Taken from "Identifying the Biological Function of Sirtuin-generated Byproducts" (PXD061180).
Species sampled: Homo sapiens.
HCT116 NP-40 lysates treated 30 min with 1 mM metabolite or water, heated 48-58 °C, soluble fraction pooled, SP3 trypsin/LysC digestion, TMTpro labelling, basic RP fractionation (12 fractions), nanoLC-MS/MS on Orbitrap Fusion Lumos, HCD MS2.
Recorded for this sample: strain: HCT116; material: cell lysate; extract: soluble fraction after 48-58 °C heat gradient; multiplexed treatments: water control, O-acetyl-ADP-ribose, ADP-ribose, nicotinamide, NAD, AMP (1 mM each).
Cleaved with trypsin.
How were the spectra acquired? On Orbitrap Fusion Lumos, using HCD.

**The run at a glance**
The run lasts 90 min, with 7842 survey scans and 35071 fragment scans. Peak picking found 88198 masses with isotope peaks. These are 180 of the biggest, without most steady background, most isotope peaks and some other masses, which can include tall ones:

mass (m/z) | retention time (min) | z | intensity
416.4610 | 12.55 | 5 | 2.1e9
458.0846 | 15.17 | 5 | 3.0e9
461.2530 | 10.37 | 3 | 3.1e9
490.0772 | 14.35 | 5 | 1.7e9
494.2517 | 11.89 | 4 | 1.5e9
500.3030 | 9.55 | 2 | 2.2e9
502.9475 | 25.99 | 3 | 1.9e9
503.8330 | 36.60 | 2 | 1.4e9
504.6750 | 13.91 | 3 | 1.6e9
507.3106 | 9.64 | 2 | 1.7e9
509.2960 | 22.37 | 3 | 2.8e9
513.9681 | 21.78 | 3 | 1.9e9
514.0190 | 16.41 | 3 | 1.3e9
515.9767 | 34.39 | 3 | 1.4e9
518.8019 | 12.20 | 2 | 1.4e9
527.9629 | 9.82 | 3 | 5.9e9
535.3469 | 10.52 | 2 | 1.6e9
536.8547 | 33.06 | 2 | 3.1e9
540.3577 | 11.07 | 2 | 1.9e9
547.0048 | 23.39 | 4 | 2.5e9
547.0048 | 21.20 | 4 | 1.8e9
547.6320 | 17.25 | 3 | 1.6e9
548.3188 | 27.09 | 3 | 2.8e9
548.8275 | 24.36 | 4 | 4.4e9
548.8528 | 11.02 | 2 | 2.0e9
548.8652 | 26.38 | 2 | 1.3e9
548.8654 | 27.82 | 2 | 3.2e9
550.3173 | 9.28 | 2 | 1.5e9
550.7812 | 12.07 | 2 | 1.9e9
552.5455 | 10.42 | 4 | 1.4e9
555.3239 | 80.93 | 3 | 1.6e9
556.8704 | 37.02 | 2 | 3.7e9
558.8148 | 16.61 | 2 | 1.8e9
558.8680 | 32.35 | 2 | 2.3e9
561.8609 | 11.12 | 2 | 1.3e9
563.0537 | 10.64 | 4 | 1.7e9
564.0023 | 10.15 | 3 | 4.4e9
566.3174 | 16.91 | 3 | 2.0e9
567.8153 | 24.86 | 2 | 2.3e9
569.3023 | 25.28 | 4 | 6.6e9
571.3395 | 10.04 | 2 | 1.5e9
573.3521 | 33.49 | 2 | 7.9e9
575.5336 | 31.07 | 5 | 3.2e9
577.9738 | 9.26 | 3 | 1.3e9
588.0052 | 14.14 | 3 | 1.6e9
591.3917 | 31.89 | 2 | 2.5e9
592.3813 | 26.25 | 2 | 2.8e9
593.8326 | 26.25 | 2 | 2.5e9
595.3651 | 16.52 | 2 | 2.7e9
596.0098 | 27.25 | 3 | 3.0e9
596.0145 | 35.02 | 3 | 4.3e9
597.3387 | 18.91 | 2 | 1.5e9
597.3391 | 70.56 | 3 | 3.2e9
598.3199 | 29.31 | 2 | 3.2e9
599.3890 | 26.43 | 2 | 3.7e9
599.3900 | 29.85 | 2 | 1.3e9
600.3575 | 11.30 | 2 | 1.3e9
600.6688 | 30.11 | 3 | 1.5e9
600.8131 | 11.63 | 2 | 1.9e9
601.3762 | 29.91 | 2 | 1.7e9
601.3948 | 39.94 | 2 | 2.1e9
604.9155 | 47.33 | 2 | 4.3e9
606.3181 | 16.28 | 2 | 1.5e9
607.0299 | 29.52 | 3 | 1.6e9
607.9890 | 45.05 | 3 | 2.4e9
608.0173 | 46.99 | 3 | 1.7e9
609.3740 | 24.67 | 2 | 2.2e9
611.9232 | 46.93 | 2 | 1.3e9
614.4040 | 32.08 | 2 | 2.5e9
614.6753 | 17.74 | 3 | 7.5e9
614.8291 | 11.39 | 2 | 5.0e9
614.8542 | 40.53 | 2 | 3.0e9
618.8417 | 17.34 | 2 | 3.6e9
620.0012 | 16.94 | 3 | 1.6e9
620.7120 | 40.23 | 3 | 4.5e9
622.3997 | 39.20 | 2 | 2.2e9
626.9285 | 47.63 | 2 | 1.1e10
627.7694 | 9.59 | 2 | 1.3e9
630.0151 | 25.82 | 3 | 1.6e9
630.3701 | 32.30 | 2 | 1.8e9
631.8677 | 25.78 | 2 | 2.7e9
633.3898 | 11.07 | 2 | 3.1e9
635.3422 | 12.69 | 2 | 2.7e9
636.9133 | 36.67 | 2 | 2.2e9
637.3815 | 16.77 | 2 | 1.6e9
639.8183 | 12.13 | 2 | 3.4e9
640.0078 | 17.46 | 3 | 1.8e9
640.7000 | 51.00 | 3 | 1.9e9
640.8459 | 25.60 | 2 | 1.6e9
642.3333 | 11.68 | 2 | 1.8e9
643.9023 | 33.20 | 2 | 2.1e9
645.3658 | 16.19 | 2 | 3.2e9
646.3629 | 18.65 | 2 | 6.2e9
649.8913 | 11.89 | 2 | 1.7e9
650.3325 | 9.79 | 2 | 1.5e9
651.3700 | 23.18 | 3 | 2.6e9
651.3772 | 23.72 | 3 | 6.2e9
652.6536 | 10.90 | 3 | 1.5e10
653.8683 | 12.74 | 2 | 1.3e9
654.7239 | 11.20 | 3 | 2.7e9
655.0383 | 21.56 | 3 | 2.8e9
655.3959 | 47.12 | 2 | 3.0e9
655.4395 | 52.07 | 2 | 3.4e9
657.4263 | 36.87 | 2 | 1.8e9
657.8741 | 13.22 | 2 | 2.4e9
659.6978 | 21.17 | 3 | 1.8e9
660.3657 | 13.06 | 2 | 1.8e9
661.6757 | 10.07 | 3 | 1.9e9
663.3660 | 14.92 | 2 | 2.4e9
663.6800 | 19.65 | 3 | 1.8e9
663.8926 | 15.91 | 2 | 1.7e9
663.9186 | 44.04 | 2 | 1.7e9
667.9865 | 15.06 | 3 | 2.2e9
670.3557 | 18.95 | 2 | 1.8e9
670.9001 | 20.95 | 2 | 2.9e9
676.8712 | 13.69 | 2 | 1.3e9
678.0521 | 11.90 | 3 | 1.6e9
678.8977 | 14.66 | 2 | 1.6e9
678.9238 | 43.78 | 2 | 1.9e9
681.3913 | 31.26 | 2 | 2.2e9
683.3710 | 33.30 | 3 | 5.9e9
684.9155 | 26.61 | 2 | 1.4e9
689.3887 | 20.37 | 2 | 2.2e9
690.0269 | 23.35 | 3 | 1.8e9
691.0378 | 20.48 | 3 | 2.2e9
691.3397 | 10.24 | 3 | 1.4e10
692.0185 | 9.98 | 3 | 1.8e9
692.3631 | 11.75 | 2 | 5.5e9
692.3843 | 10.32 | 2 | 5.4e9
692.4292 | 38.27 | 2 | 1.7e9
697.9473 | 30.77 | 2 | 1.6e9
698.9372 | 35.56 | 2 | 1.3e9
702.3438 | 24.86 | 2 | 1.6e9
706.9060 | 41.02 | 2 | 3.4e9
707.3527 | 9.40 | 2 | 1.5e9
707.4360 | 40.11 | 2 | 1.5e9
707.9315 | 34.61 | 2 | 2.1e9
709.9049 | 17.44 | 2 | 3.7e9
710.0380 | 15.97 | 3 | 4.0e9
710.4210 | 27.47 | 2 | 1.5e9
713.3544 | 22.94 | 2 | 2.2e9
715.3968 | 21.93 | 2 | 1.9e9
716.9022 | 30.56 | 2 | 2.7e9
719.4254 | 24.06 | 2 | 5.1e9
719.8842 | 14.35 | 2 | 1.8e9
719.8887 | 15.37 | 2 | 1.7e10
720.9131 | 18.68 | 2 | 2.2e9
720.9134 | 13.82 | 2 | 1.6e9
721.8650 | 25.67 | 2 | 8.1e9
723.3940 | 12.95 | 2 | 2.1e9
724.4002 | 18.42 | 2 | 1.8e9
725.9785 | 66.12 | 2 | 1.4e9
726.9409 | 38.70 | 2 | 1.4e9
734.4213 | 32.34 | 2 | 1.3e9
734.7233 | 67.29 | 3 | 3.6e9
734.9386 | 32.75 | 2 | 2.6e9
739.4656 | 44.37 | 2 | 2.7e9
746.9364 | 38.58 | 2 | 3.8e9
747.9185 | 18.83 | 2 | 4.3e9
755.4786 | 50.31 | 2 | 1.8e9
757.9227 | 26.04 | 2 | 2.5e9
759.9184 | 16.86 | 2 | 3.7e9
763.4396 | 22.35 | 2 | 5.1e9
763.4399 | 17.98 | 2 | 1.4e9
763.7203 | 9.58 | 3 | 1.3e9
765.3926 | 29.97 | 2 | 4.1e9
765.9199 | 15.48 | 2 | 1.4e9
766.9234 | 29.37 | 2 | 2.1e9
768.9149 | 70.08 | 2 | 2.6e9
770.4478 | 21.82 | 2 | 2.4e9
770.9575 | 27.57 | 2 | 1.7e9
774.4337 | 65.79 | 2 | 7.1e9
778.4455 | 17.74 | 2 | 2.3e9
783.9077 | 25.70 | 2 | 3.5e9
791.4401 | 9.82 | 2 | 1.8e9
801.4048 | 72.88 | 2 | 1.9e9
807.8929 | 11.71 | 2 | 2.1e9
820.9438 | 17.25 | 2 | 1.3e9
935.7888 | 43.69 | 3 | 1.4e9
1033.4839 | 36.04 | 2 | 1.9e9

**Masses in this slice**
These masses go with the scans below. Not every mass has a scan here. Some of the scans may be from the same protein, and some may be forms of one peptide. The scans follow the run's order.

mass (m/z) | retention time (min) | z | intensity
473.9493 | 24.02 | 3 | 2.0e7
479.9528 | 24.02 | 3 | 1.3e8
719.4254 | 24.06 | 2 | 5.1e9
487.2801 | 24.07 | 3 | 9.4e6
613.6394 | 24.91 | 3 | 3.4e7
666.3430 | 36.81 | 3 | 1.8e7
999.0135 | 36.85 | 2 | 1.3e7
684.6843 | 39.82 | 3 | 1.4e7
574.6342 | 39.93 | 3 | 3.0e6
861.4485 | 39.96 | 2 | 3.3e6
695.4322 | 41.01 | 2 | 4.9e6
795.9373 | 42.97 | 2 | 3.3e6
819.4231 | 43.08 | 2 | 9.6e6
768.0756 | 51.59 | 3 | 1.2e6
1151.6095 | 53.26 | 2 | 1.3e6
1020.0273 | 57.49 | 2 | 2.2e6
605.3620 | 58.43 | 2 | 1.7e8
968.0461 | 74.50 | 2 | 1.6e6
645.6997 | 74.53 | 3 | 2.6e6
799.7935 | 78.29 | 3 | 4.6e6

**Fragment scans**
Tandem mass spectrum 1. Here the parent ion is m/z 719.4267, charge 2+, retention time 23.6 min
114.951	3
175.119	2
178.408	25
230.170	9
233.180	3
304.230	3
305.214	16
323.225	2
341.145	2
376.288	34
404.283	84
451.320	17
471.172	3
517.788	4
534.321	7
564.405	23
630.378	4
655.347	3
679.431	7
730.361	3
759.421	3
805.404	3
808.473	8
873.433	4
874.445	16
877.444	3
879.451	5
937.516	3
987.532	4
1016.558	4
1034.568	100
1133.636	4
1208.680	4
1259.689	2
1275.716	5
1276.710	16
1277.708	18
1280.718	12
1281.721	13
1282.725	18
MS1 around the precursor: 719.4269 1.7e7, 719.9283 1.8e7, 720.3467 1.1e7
Fragment annotation: {"451.320": "y1", "564.405": "y2", "679.431": "y3", "808.473": "y4", "937.516": "y5", "1034.568": "y6", "517.788": "y6^2+", "404.283": "b1", "630.378": "b3", "759.421": "b4", "874.445": "b5", "987.532": "b6", "1016.558": "y6-H2O", "376.288": "a1", "471.172": "int. PEED", "305.214": "cleaved tag"}
Matches:
1. (tmtpro)-VPEEDLK(tmtpro) (high)
From: T-complex protein 1 subunit eta (CCT7, Q99832)

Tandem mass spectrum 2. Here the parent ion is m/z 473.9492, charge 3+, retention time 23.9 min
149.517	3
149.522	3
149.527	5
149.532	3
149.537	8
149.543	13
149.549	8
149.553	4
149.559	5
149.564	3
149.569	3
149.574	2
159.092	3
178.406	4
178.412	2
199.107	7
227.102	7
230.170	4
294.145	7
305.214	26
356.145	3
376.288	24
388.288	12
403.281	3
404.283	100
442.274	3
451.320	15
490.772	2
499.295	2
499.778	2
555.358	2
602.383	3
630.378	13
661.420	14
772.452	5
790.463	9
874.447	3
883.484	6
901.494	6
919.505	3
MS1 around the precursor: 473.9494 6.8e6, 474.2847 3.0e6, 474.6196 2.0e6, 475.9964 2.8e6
Relative to scan 1, the neutral mass is about 18.01 Da lighter. Recurring here: scan 1's b1, b3 and y1. Moved by the same mass: that scan's y3 to 661.420, y4 to 790.463, y5 to 919.505.
Fragment annotation: {"451.320": "y1", "661.420": "y3", "790.463": "y4", "919.505": "y5", "404.283": "b1", "630.378": "b3", "772.452": "y4-H2O", "901.494": "y5-H2O", "499.778": "y6-H2O^2+", "376.288": "a1", "602.383": "a3", "199.107": "int. PE-CO", "227.102": "int. PE", "356.145": "int. PEE", "305.214": "cleaved tag"}
Matches:
1. (tmtpro)-VPEED(-h2o)LK(tmtpro) (medium)
From: T-complex protein 1 subunit eta (CCT7, Q99832), if the peptide is right

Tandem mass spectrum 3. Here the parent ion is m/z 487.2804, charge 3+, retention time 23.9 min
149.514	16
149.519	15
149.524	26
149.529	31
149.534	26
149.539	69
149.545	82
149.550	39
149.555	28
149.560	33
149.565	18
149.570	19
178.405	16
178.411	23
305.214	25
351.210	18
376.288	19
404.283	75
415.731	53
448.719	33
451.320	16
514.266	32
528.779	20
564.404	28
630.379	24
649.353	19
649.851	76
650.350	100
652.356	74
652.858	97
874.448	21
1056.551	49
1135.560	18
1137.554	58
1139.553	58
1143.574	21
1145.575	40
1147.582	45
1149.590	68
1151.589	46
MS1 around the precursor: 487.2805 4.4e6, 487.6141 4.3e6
Compared with scan 1, the neutral mass is about 21.98 Da heavier. Shared peaks include scan 1's b1, b3, y1 and y2. Moved by the same mass, divided by the ion's charge: scan 1's y6 to 1056.551, y6^2+ to 528.779.
Fragment annotation: {"451.320": "y1", "564.404": "y2", "351.210": "y3^2+", "415.731": "y4^2+", "1056.551": "y6", "528.779": "y6^2+", "404.283": "b1", "630.379": "b3", "376.288": "a1", "305.214": "cleaved tag"}
Matches:
1. (tmtpro)-VPEEDLK(tmtpro) with a sodium ion in place of a proton (+21.982 Da); the site is not settled (fairly high)
From: T-complex protein 1 subunit eta (CCT7, Q99832)

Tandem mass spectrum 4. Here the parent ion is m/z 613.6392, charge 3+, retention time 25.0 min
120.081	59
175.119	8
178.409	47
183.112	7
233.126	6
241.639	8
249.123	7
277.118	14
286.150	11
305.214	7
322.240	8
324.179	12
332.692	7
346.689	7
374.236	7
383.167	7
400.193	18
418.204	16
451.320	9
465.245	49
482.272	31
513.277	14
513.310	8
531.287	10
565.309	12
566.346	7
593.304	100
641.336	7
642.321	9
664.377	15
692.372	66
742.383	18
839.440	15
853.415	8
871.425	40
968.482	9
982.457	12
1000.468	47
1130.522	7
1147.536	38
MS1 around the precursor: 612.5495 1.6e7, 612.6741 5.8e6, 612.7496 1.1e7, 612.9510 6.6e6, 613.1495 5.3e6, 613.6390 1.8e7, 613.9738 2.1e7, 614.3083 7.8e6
Fragment annotation: no assignments
Matches: unidentified

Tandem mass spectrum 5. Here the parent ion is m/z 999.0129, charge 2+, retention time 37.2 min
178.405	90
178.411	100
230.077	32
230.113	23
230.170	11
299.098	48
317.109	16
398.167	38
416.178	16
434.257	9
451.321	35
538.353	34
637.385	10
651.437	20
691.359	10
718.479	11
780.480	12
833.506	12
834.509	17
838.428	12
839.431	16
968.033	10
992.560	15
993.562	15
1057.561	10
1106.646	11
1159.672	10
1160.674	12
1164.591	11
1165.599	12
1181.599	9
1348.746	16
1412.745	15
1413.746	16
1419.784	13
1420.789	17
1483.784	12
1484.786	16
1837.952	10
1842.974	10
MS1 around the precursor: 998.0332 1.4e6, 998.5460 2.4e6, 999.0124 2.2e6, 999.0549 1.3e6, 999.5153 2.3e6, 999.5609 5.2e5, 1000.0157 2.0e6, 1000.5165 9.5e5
Fragment annotation: {"451.321": "y1", "538.353": "y2", "651.437": "y3", "780.480": "y4", "230.077": "b2", "317.109": "b3", "416.178": "b4", "992.560": "y6-CH4SO", "299.098": "b3-H2O", "398.167": "b4-H2O", "993.562": "y6-CH4SO 13C"}
Matches:
1. NDSVVAGGGAIEM(ox)ELSK(tmtpro) (fairly high)
From: T-complex protein 1 subunit eta (CCT7, Q99832)

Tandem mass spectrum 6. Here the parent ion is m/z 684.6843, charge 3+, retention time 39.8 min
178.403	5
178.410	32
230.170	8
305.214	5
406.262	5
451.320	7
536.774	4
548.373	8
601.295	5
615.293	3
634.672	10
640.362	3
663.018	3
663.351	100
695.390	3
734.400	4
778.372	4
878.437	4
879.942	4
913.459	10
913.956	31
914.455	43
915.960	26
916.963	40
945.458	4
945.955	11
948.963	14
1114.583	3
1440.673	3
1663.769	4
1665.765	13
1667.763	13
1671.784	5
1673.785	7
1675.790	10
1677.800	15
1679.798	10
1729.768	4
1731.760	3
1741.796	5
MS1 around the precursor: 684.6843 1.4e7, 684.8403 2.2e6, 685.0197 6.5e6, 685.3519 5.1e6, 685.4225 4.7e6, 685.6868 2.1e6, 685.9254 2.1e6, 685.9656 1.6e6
Fragment annotation: {"451.320": "y1", "548.373": "y2", "406.262": "b1", "640.362": "b3", "1114.583": "y7-CH4SO", "913.459": "b6-H2O", "1440.673": "b10-CH4SO", "663.351": "precursor-CH4SO^3+", "305.214": "cleaved tag"}
Matches:
1. (tmtpro)-TFSYAGFEM(ox)QPK(tmtpro) and a sodium ion in place of a proton (+21.982 Da), position not fixed by the fragments (low)
From: T-complex protein 1 subunit eta (CCT7, Q99832), if the peptide is right

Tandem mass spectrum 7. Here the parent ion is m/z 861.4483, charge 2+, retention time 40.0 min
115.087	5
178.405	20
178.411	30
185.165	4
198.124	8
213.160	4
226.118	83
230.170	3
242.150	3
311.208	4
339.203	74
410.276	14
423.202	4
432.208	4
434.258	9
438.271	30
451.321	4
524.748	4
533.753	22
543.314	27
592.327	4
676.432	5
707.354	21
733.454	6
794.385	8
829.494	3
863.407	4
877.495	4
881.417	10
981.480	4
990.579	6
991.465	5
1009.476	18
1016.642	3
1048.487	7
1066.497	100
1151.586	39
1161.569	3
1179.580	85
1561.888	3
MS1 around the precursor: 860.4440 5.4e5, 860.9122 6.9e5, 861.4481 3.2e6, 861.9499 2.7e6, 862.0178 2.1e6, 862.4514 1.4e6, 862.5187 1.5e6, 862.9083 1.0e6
Fragment annotation: {"543.314": "y5", "434.258": "b1", "592.327": "b3", "707.354": "b4", "794.385": "b5", "881.417": "b6", "1009.476": "b7", "1066.497": "b8", "1179.580": "b9", "863.407": "b6-H2O", "991.465": "b7-H2O", "1048.487": "b8-H2O", "1161.569": "b9-H2O", "981.480": "a7", "1151.586": "a9", "185.165": "int. LV-CO", "198.124": "int. PQ-CO", "213.160": "int. LV", "226.118": "int. PQ", "242.150": "int. QL", "339.203": "int. IPQ", "438.271": "int. PQLV"}
Matches:
1. (tmtpro)-EGTDSSQGIPQLVS (high)
From: T-complex protein 1 subunit eta (CCT7, Q99832)

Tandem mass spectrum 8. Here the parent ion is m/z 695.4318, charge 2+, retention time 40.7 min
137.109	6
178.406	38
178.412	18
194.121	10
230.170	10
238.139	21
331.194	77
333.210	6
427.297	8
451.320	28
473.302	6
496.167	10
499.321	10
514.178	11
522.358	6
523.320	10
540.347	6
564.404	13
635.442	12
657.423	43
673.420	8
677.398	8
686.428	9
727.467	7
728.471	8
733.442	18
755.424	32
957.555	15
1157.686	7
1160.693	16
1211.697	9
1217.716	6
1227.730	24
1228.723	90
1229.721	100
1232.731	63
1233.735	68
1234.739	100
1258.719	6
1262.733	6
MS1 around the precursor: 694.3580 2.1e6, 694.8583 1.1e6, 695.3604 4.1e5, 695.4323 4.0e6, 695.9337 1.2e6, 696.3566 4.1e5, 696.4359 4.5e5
Fragment annotation: {"451.320": "y1", "522.358": "y2", "635.442": "y3", "755.424": "b4", "686.428": "precursor-H2O^2+"}
Matches:
1. (tmtpro)-TLVDIAK(tmtpro) plus a sodium ion in place of a proton (+21.982 Da), site not determined (low)
From: T-complex protein 1 subunit eta (CCT7, Q99832) (or a close relative), if the peptide is right

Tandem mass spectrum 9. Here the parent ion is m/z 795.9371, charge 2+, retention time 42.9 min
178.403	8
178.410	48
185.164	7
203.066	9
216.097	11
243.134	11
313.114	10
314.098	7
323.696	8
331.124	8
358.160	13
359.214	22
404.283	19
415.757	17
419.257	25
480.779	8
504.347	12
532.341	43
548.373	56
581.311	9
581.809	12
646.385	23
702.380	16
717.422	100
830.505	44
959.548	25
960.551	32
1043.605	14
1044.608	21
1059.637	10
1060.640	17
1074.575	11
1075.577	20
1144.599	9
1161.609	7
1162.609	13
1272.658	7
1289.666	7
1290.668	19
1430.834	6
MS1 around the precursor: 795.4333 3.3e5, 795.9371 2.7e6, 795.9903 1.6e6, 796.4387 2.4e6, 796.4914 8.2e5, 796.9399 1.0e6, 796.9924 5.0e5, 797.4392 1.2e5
Fragment annotation: {"404.283": "b1", "532.341": "b2", "646.385": "b4", "717.422": "b5", "830.505": "b6", "959.548": "b7", "1074.575": "b8", "1161.609": "b9", "1289.666": "b10", "504.347": "a2", "203.066": "int. DS", "216.097": "int. SQ", "243.134": "int. LE", "313.114": "int. DSQ-H2O", "331.124": "int. DSQ", "358.160": "int. LED"}
Matches:
1. (tmtpro)-VQGGALEDSQLVA (high)
From: T-complex protein 1 subunit eta (CCT7, Q99832)

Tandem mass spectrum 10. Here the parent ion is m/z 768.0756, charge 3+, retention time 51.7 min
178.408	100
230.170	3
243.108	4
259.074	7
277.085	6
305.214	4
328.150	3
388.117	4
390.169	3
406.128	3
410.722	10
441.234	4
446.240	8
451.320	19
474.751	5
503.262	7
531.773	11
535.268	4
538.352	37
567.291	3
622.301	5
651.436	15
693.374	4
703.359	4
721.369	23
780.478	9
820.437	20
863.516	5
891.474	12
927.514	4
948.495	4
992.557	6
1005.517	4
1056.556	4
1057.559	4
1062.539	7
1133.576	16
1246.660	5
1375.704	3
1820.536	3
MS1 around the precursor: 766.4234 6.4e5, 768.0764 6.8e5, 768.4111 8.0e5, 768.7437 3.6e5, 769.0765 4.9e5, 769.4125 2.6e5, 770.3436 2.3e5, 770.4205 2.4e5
Compared with scan 5, this peptide measures about 305.19 Da heavier. Recurring here: that scan's y1, y2, y3 and y4. Moved by the same mass: scan 5's b2 to 535.268, b3 to 622.301, b4 to 721.369.
Fragment annotation: {"451.320": "y1", "538.352": "y2", "651.436": "y3", "780.478": "y4", "927.514": "y5", "1056.556": "y6", "535.268": "b2", "622.301": "b3", "721.369": "b4", "820.437": "b5", "891.474": "b6", "948.495": "b7", "1005.517": "b8", "1062.539": "b9", "1133.576": "b10", "1246.660": "b11", "1375.704": "b12", "863.516": "y5-CH4SO", "992.557": "y6-CH4SO", "703.359": "b4-H2O", "693.374": "a4", "243.108": "int. AGGG", "259.074": "int. EM(ox)-H2O", "277.085": "int. EM(ox)", "388.117": "int. EM(ox)E-H2O", "390.169": "int. IEM(ox)", "406.128": "int. EM(ox)E", "305.214": "cleaved tag", "1057.559": "y6 13C"}
Matches:
1. (tmtpro)-N(deam)DSVVAGGGAIEM(ox)ELSK(tmtpro) (high)
From: T-complex protein 1 subunit eta (CCT7, Q99832)

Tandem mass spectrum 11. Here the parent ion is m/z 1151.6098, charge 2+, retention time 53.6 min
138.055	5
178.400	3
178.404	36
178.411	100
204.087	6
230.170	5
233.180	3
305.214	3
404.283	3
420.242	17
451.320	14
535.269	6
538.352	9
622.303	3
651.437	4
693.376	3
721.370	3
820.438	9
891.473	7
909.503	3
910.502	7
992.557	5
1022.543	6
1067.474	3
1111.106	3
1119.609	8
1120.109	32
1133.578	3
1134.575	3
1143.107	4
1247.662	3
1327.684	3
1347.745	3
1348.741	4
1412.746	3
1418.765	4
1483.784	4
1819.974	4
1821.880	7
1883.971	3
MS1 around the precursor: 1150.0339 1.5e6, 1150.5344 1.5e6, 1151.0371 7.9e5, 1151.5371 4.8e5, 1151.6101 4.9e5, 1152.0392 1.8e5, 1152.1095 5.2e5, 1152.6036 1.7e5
The same neutral mass as scan 10, in a different charge state, but 2 min later. The peaks in common include scan 10's b3, b4, b5, b6, b10, y1, y2 and y3.
Fragment annotation: {"451.320": "y1", "538.352": "y2", "651.437": "y3", "420.242": "b1", "535.269": "b2", "622.303": "b3", "721.370": "b4", "820.438": "b5", "891.473": "b6", "1133.578": "b10", "909.503": "y5-H2O", "992.557": "y6-CH4SO", "1347.745": "y11-CH4SO", "693.376": "a4", "1119.609": "precursor-CH4SO^2+", "305.214": "cleaved tag", "1134.575": "b10 13C", "1348.741": "y11-CH4SO 13C"}
Matches:
1. (tmtpro)-N(deam)DSVVAGGGAIEM(ox)ELSK(tmtpro) (high)
From: T-complex protein 1 subunit eta (CCT7, Q99832)

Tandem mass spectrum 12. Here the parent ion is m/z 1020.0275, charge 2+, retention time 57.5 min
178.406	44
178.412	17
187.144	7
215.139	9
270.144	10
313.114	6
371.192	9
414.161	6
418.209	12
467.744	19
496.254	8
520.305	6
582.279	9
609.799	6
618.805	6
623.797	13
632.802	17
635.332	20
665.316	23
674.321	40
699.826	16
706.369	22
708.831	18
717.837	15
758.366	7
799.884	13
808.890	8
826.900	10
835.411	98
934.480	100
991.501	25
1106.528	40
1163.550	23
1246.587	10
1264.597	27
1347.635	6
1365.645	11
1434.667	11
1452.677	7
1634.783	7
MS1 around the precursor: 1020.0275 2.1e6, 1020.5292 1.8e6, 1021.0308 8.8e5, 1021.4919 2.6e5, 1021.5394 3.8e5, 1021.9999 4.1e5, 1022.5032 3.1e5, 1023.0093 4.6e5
Fragment annotation: {"520.305": "b2", "635.332": "b3", "706.369": "b4", "835.411": "b5", "934.480": "b6", "991.501": "b7", "1106.528": "b8", "1163.550": "b9", "1264.597": "b10", "1365.645": "b11", "1452.677": "b12", "1246.587": "b10-H2O", "1347.635": "b11-H2O", "1434.667": "b12-H2O", "1634.783": "b14-H2O", "187.144": "int. TL-CO", "215.139": "int. TL"}
Matches:
1. (tmtpro)-SQDAEVGDGTTSVTLLAA (high)
From: T-complex protein 1 subunit eta (CCT7, Q99832)

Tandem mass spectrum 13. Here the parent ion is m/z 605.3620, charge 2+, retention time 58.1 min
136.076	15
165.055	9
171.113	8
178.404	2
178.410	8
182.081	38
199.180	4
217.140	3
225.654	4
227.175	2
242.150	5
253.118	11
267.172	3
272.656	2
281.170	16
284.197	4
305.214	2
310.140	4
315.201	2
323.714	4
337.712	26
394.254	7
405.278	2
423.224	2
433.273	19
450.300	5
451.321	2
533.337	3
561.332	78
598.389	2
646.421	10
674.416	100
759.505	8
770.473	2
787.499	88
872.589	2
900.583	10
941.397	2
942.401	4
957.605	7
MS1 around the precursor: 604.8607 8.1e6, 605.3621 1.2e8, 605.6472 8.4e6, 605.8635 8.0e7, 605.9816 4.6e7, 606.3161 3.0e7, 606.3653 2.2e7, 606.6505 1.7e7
Fragment annotation: {"182.081": "y1", "253.118": "y2", "310.140": "y3", "423.224": "y4", "433.273": "b1", "561.332": "b2", "674.416": "b3", "787.499": "b4", "900.583": "b5", "957.605": "b6", "770.473": "b4-NH3", "405.278": "a1", "533.337": "a2", "646.421": "a3", "759.505": "a4", "872.589": "a5", "171.113": "int. IG", "199.180": "int. LL-CO", "227.175": "int. LL", "242.150": "int. QL", "284.197": "int. LIG", "136.076": "immonium Y", "305.214": "cleaved tag"}
Matches:
1. (tmtpro)-QQLLIGAY (high)
From: T-complex protein 1 subunit eta (CCT7, Q99832)

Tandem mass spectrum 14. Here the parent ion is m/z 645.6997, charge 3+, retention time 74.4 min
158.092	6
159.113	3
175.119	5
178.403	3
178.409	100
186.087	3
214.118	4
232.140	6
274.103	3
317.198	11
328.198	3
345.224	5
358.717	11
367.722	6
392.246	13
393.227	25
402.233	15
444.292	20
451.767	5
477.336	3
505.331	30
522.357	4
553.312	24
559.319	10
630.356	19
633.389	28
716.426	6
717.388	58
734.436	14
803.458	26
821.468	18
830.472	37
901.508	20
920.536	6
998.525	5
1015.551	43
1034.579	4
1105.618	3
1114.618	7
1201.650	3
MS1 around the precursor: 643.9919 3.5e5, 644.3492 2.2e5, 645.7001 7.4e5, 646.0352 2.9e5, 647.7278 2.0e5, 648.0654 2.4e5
Fragment annotation: {"175.119": "y1", "232.140": "y2", "345.224": "y3", "444.292": "y4", "559.319": "y5", "630.356": "y6", "717.388": "y7", "830.472": "y8", "901.508": "y9", "1015.551": "y10", "1114.618": "y11", "1201.650": "y12", "392.246": "b1", "505.331": "b2", "633.389": "b3", "734.436": "b4", "821.468": "b5", "920.536": "b6", "1034.579": "b7", "1105.618": "b8", "158.092": "y1-NH3", "328.198": "y3-NH3", "998.525": "y10-NH3", "716.426": "b4-H2O", "803.458": "b5-H2O", "477.336": "a2", "186.087": "int. NA", "214.118": "int. VN", "274.103": "int. SAD"}
Matches:
1. (tmtpro)-SIQTSVNALSADVLGR (high)
From: T-complex protein 1 subunit eta (CCT7, Q99832)

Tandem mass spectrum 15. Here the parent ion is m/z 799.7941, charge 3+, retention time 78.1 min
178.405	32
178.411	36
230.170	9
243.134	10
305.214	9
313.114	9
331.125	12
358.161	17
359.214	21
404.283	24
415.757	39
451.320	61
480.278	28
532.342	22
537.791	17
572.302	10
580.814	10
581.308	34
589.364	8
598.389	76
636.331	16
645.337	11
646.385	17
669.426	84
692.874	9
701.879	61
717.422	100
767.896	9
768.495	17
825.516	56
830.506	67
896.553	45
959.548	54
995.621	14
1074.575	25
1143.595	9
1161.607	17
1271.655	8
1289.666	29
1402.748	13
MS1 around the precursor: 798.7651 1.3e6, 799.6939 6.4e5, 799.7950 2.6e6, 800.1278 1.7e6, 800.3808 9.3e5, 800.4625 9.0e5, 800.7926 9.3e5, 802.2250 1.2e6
Relative to scan 9, this peptide measures about 806.50 Da heavier. The peaks in common include scan 9's b2, b4, b5, b6, b7, b8, b9 and b10.
Fragment annotation: {"451.320": "y1", "598.389": "y2", "669.426": "y3", "768.495": "y4", "825.516": "y5", "896.553": "y6", "995.621": "y7", "404.283": "b1", "532.342": "b2", "589.364": "b3", "646.385": "b4", "717.422": "b5", "830.506": "b6", "959.548": "b7", "1074.575": "b8", "1161.607": "b9", "1289.666": "b10", "1402.748": "b11", "1143.595": "b9-H2O", "1271.655": "b10-H2O", "243.134": "int. LE", "313.114": "int. DSQ-H2O", "331.125": "int. DSQ", "358.161": "int. LED", "305.214": "cleaved tag"}
Matches:
1. (tmtpro)-VQGGALEDSQLVAGVAFK(tmtpro) (high)
From: T-complex protein 1 subunit eta (CCT7, Q99832)

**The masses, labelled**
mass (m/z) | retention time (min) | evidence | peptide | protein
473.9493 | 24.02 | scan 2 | (tmtpro)-VPEED(-h2o)LK(tmtpro) (uncertain) | CCT7, if the peptide is right
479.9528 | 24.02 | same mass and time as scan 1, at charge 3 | (tmtpro)-VPEEDLK(tmtpro) | CCT7
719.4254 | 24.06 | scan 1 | (tmtpro)-VPEEDLK(tmtpro) | CCT7
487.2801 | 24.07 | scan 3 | (tmtpro)-VPEEDLK(tmtpro) + a sodium ion in place of a proton (+21.982 Da) (site open) | CCT7
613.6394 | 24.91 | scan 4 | not assigned | -
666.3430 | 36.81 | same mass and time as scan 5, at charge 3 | NDSVVAGGGAIEM(ox)ELSK(tmtpro) | CCT7
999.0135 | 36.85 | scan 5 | NDSVVAGGGAIEM(ox)ELSK(tmtpro) | CCT7
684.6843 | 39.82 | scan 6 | (tmtpro)-TFSYAGFEM(ox)QPK(tmtpro), carrying a sodium ion in place of a proton (+21.982 Da) at an undetermined site (only a guess) | CCT7, if the peptide is right
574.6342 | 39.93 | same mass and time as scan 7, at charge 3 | (tmtpro)-EGTDSSQGIPQLVS | CCT7
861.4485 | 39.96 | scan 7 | (tmtpro)-EGTDSSQGIPQLVS | CCT7
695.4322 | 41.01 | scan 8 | (tmtpro)-TLVDIAK(tmtpro) + a sodium ion in place of a proton (+21.982 Da) (site open) (only a guess) | CCT7 (or a close relative), if the peptide is right
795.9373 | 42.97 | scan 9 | (tmtpro)-VQGGALEDSQLVA | CCT7
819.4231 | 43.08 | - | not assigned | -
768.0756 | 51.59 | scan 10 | (tmtpro)-N(deam)DSVVAGGGAIEM(ox)ELSK(tmtpro) | CCT7
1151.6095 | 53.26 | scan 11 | (tmtpro)-N(deam)DSVVAGGGAIEM(ox)ELSK(tmtpro) | CCT7
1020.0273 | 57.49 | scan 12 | (tmtpro)-SQDAEVGDGTTSVTLLAA | CCT7
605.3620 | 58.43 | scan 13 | (tmtpro)-QQLLIGAY | CCT7
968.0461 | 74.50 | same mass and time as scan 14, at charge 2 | (tmtpro)-SIQTSVNALSADVLGR | CCT7
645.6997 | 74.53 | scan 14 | (tmtpro)-SIQTSVNALSADVLGR | CCT7
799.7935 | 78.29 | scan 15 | (tmtpro)-VQGGALEDSQLVAGVAFK(tmtpro) | CCT7

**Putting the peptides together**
- Scans 1, 3, 5, 7, 9, 10, 11, 12, 13, 14 and 15: 8 peptides of T-complex protein 1 subunit eta (CCT7, Q99832). These scans cover residues 11-24, 85-102, 200-217, 314-320, 329-344, 402-418 and 431-438 of its 543 residues. Scans 2, 6 and 8 may belong here too.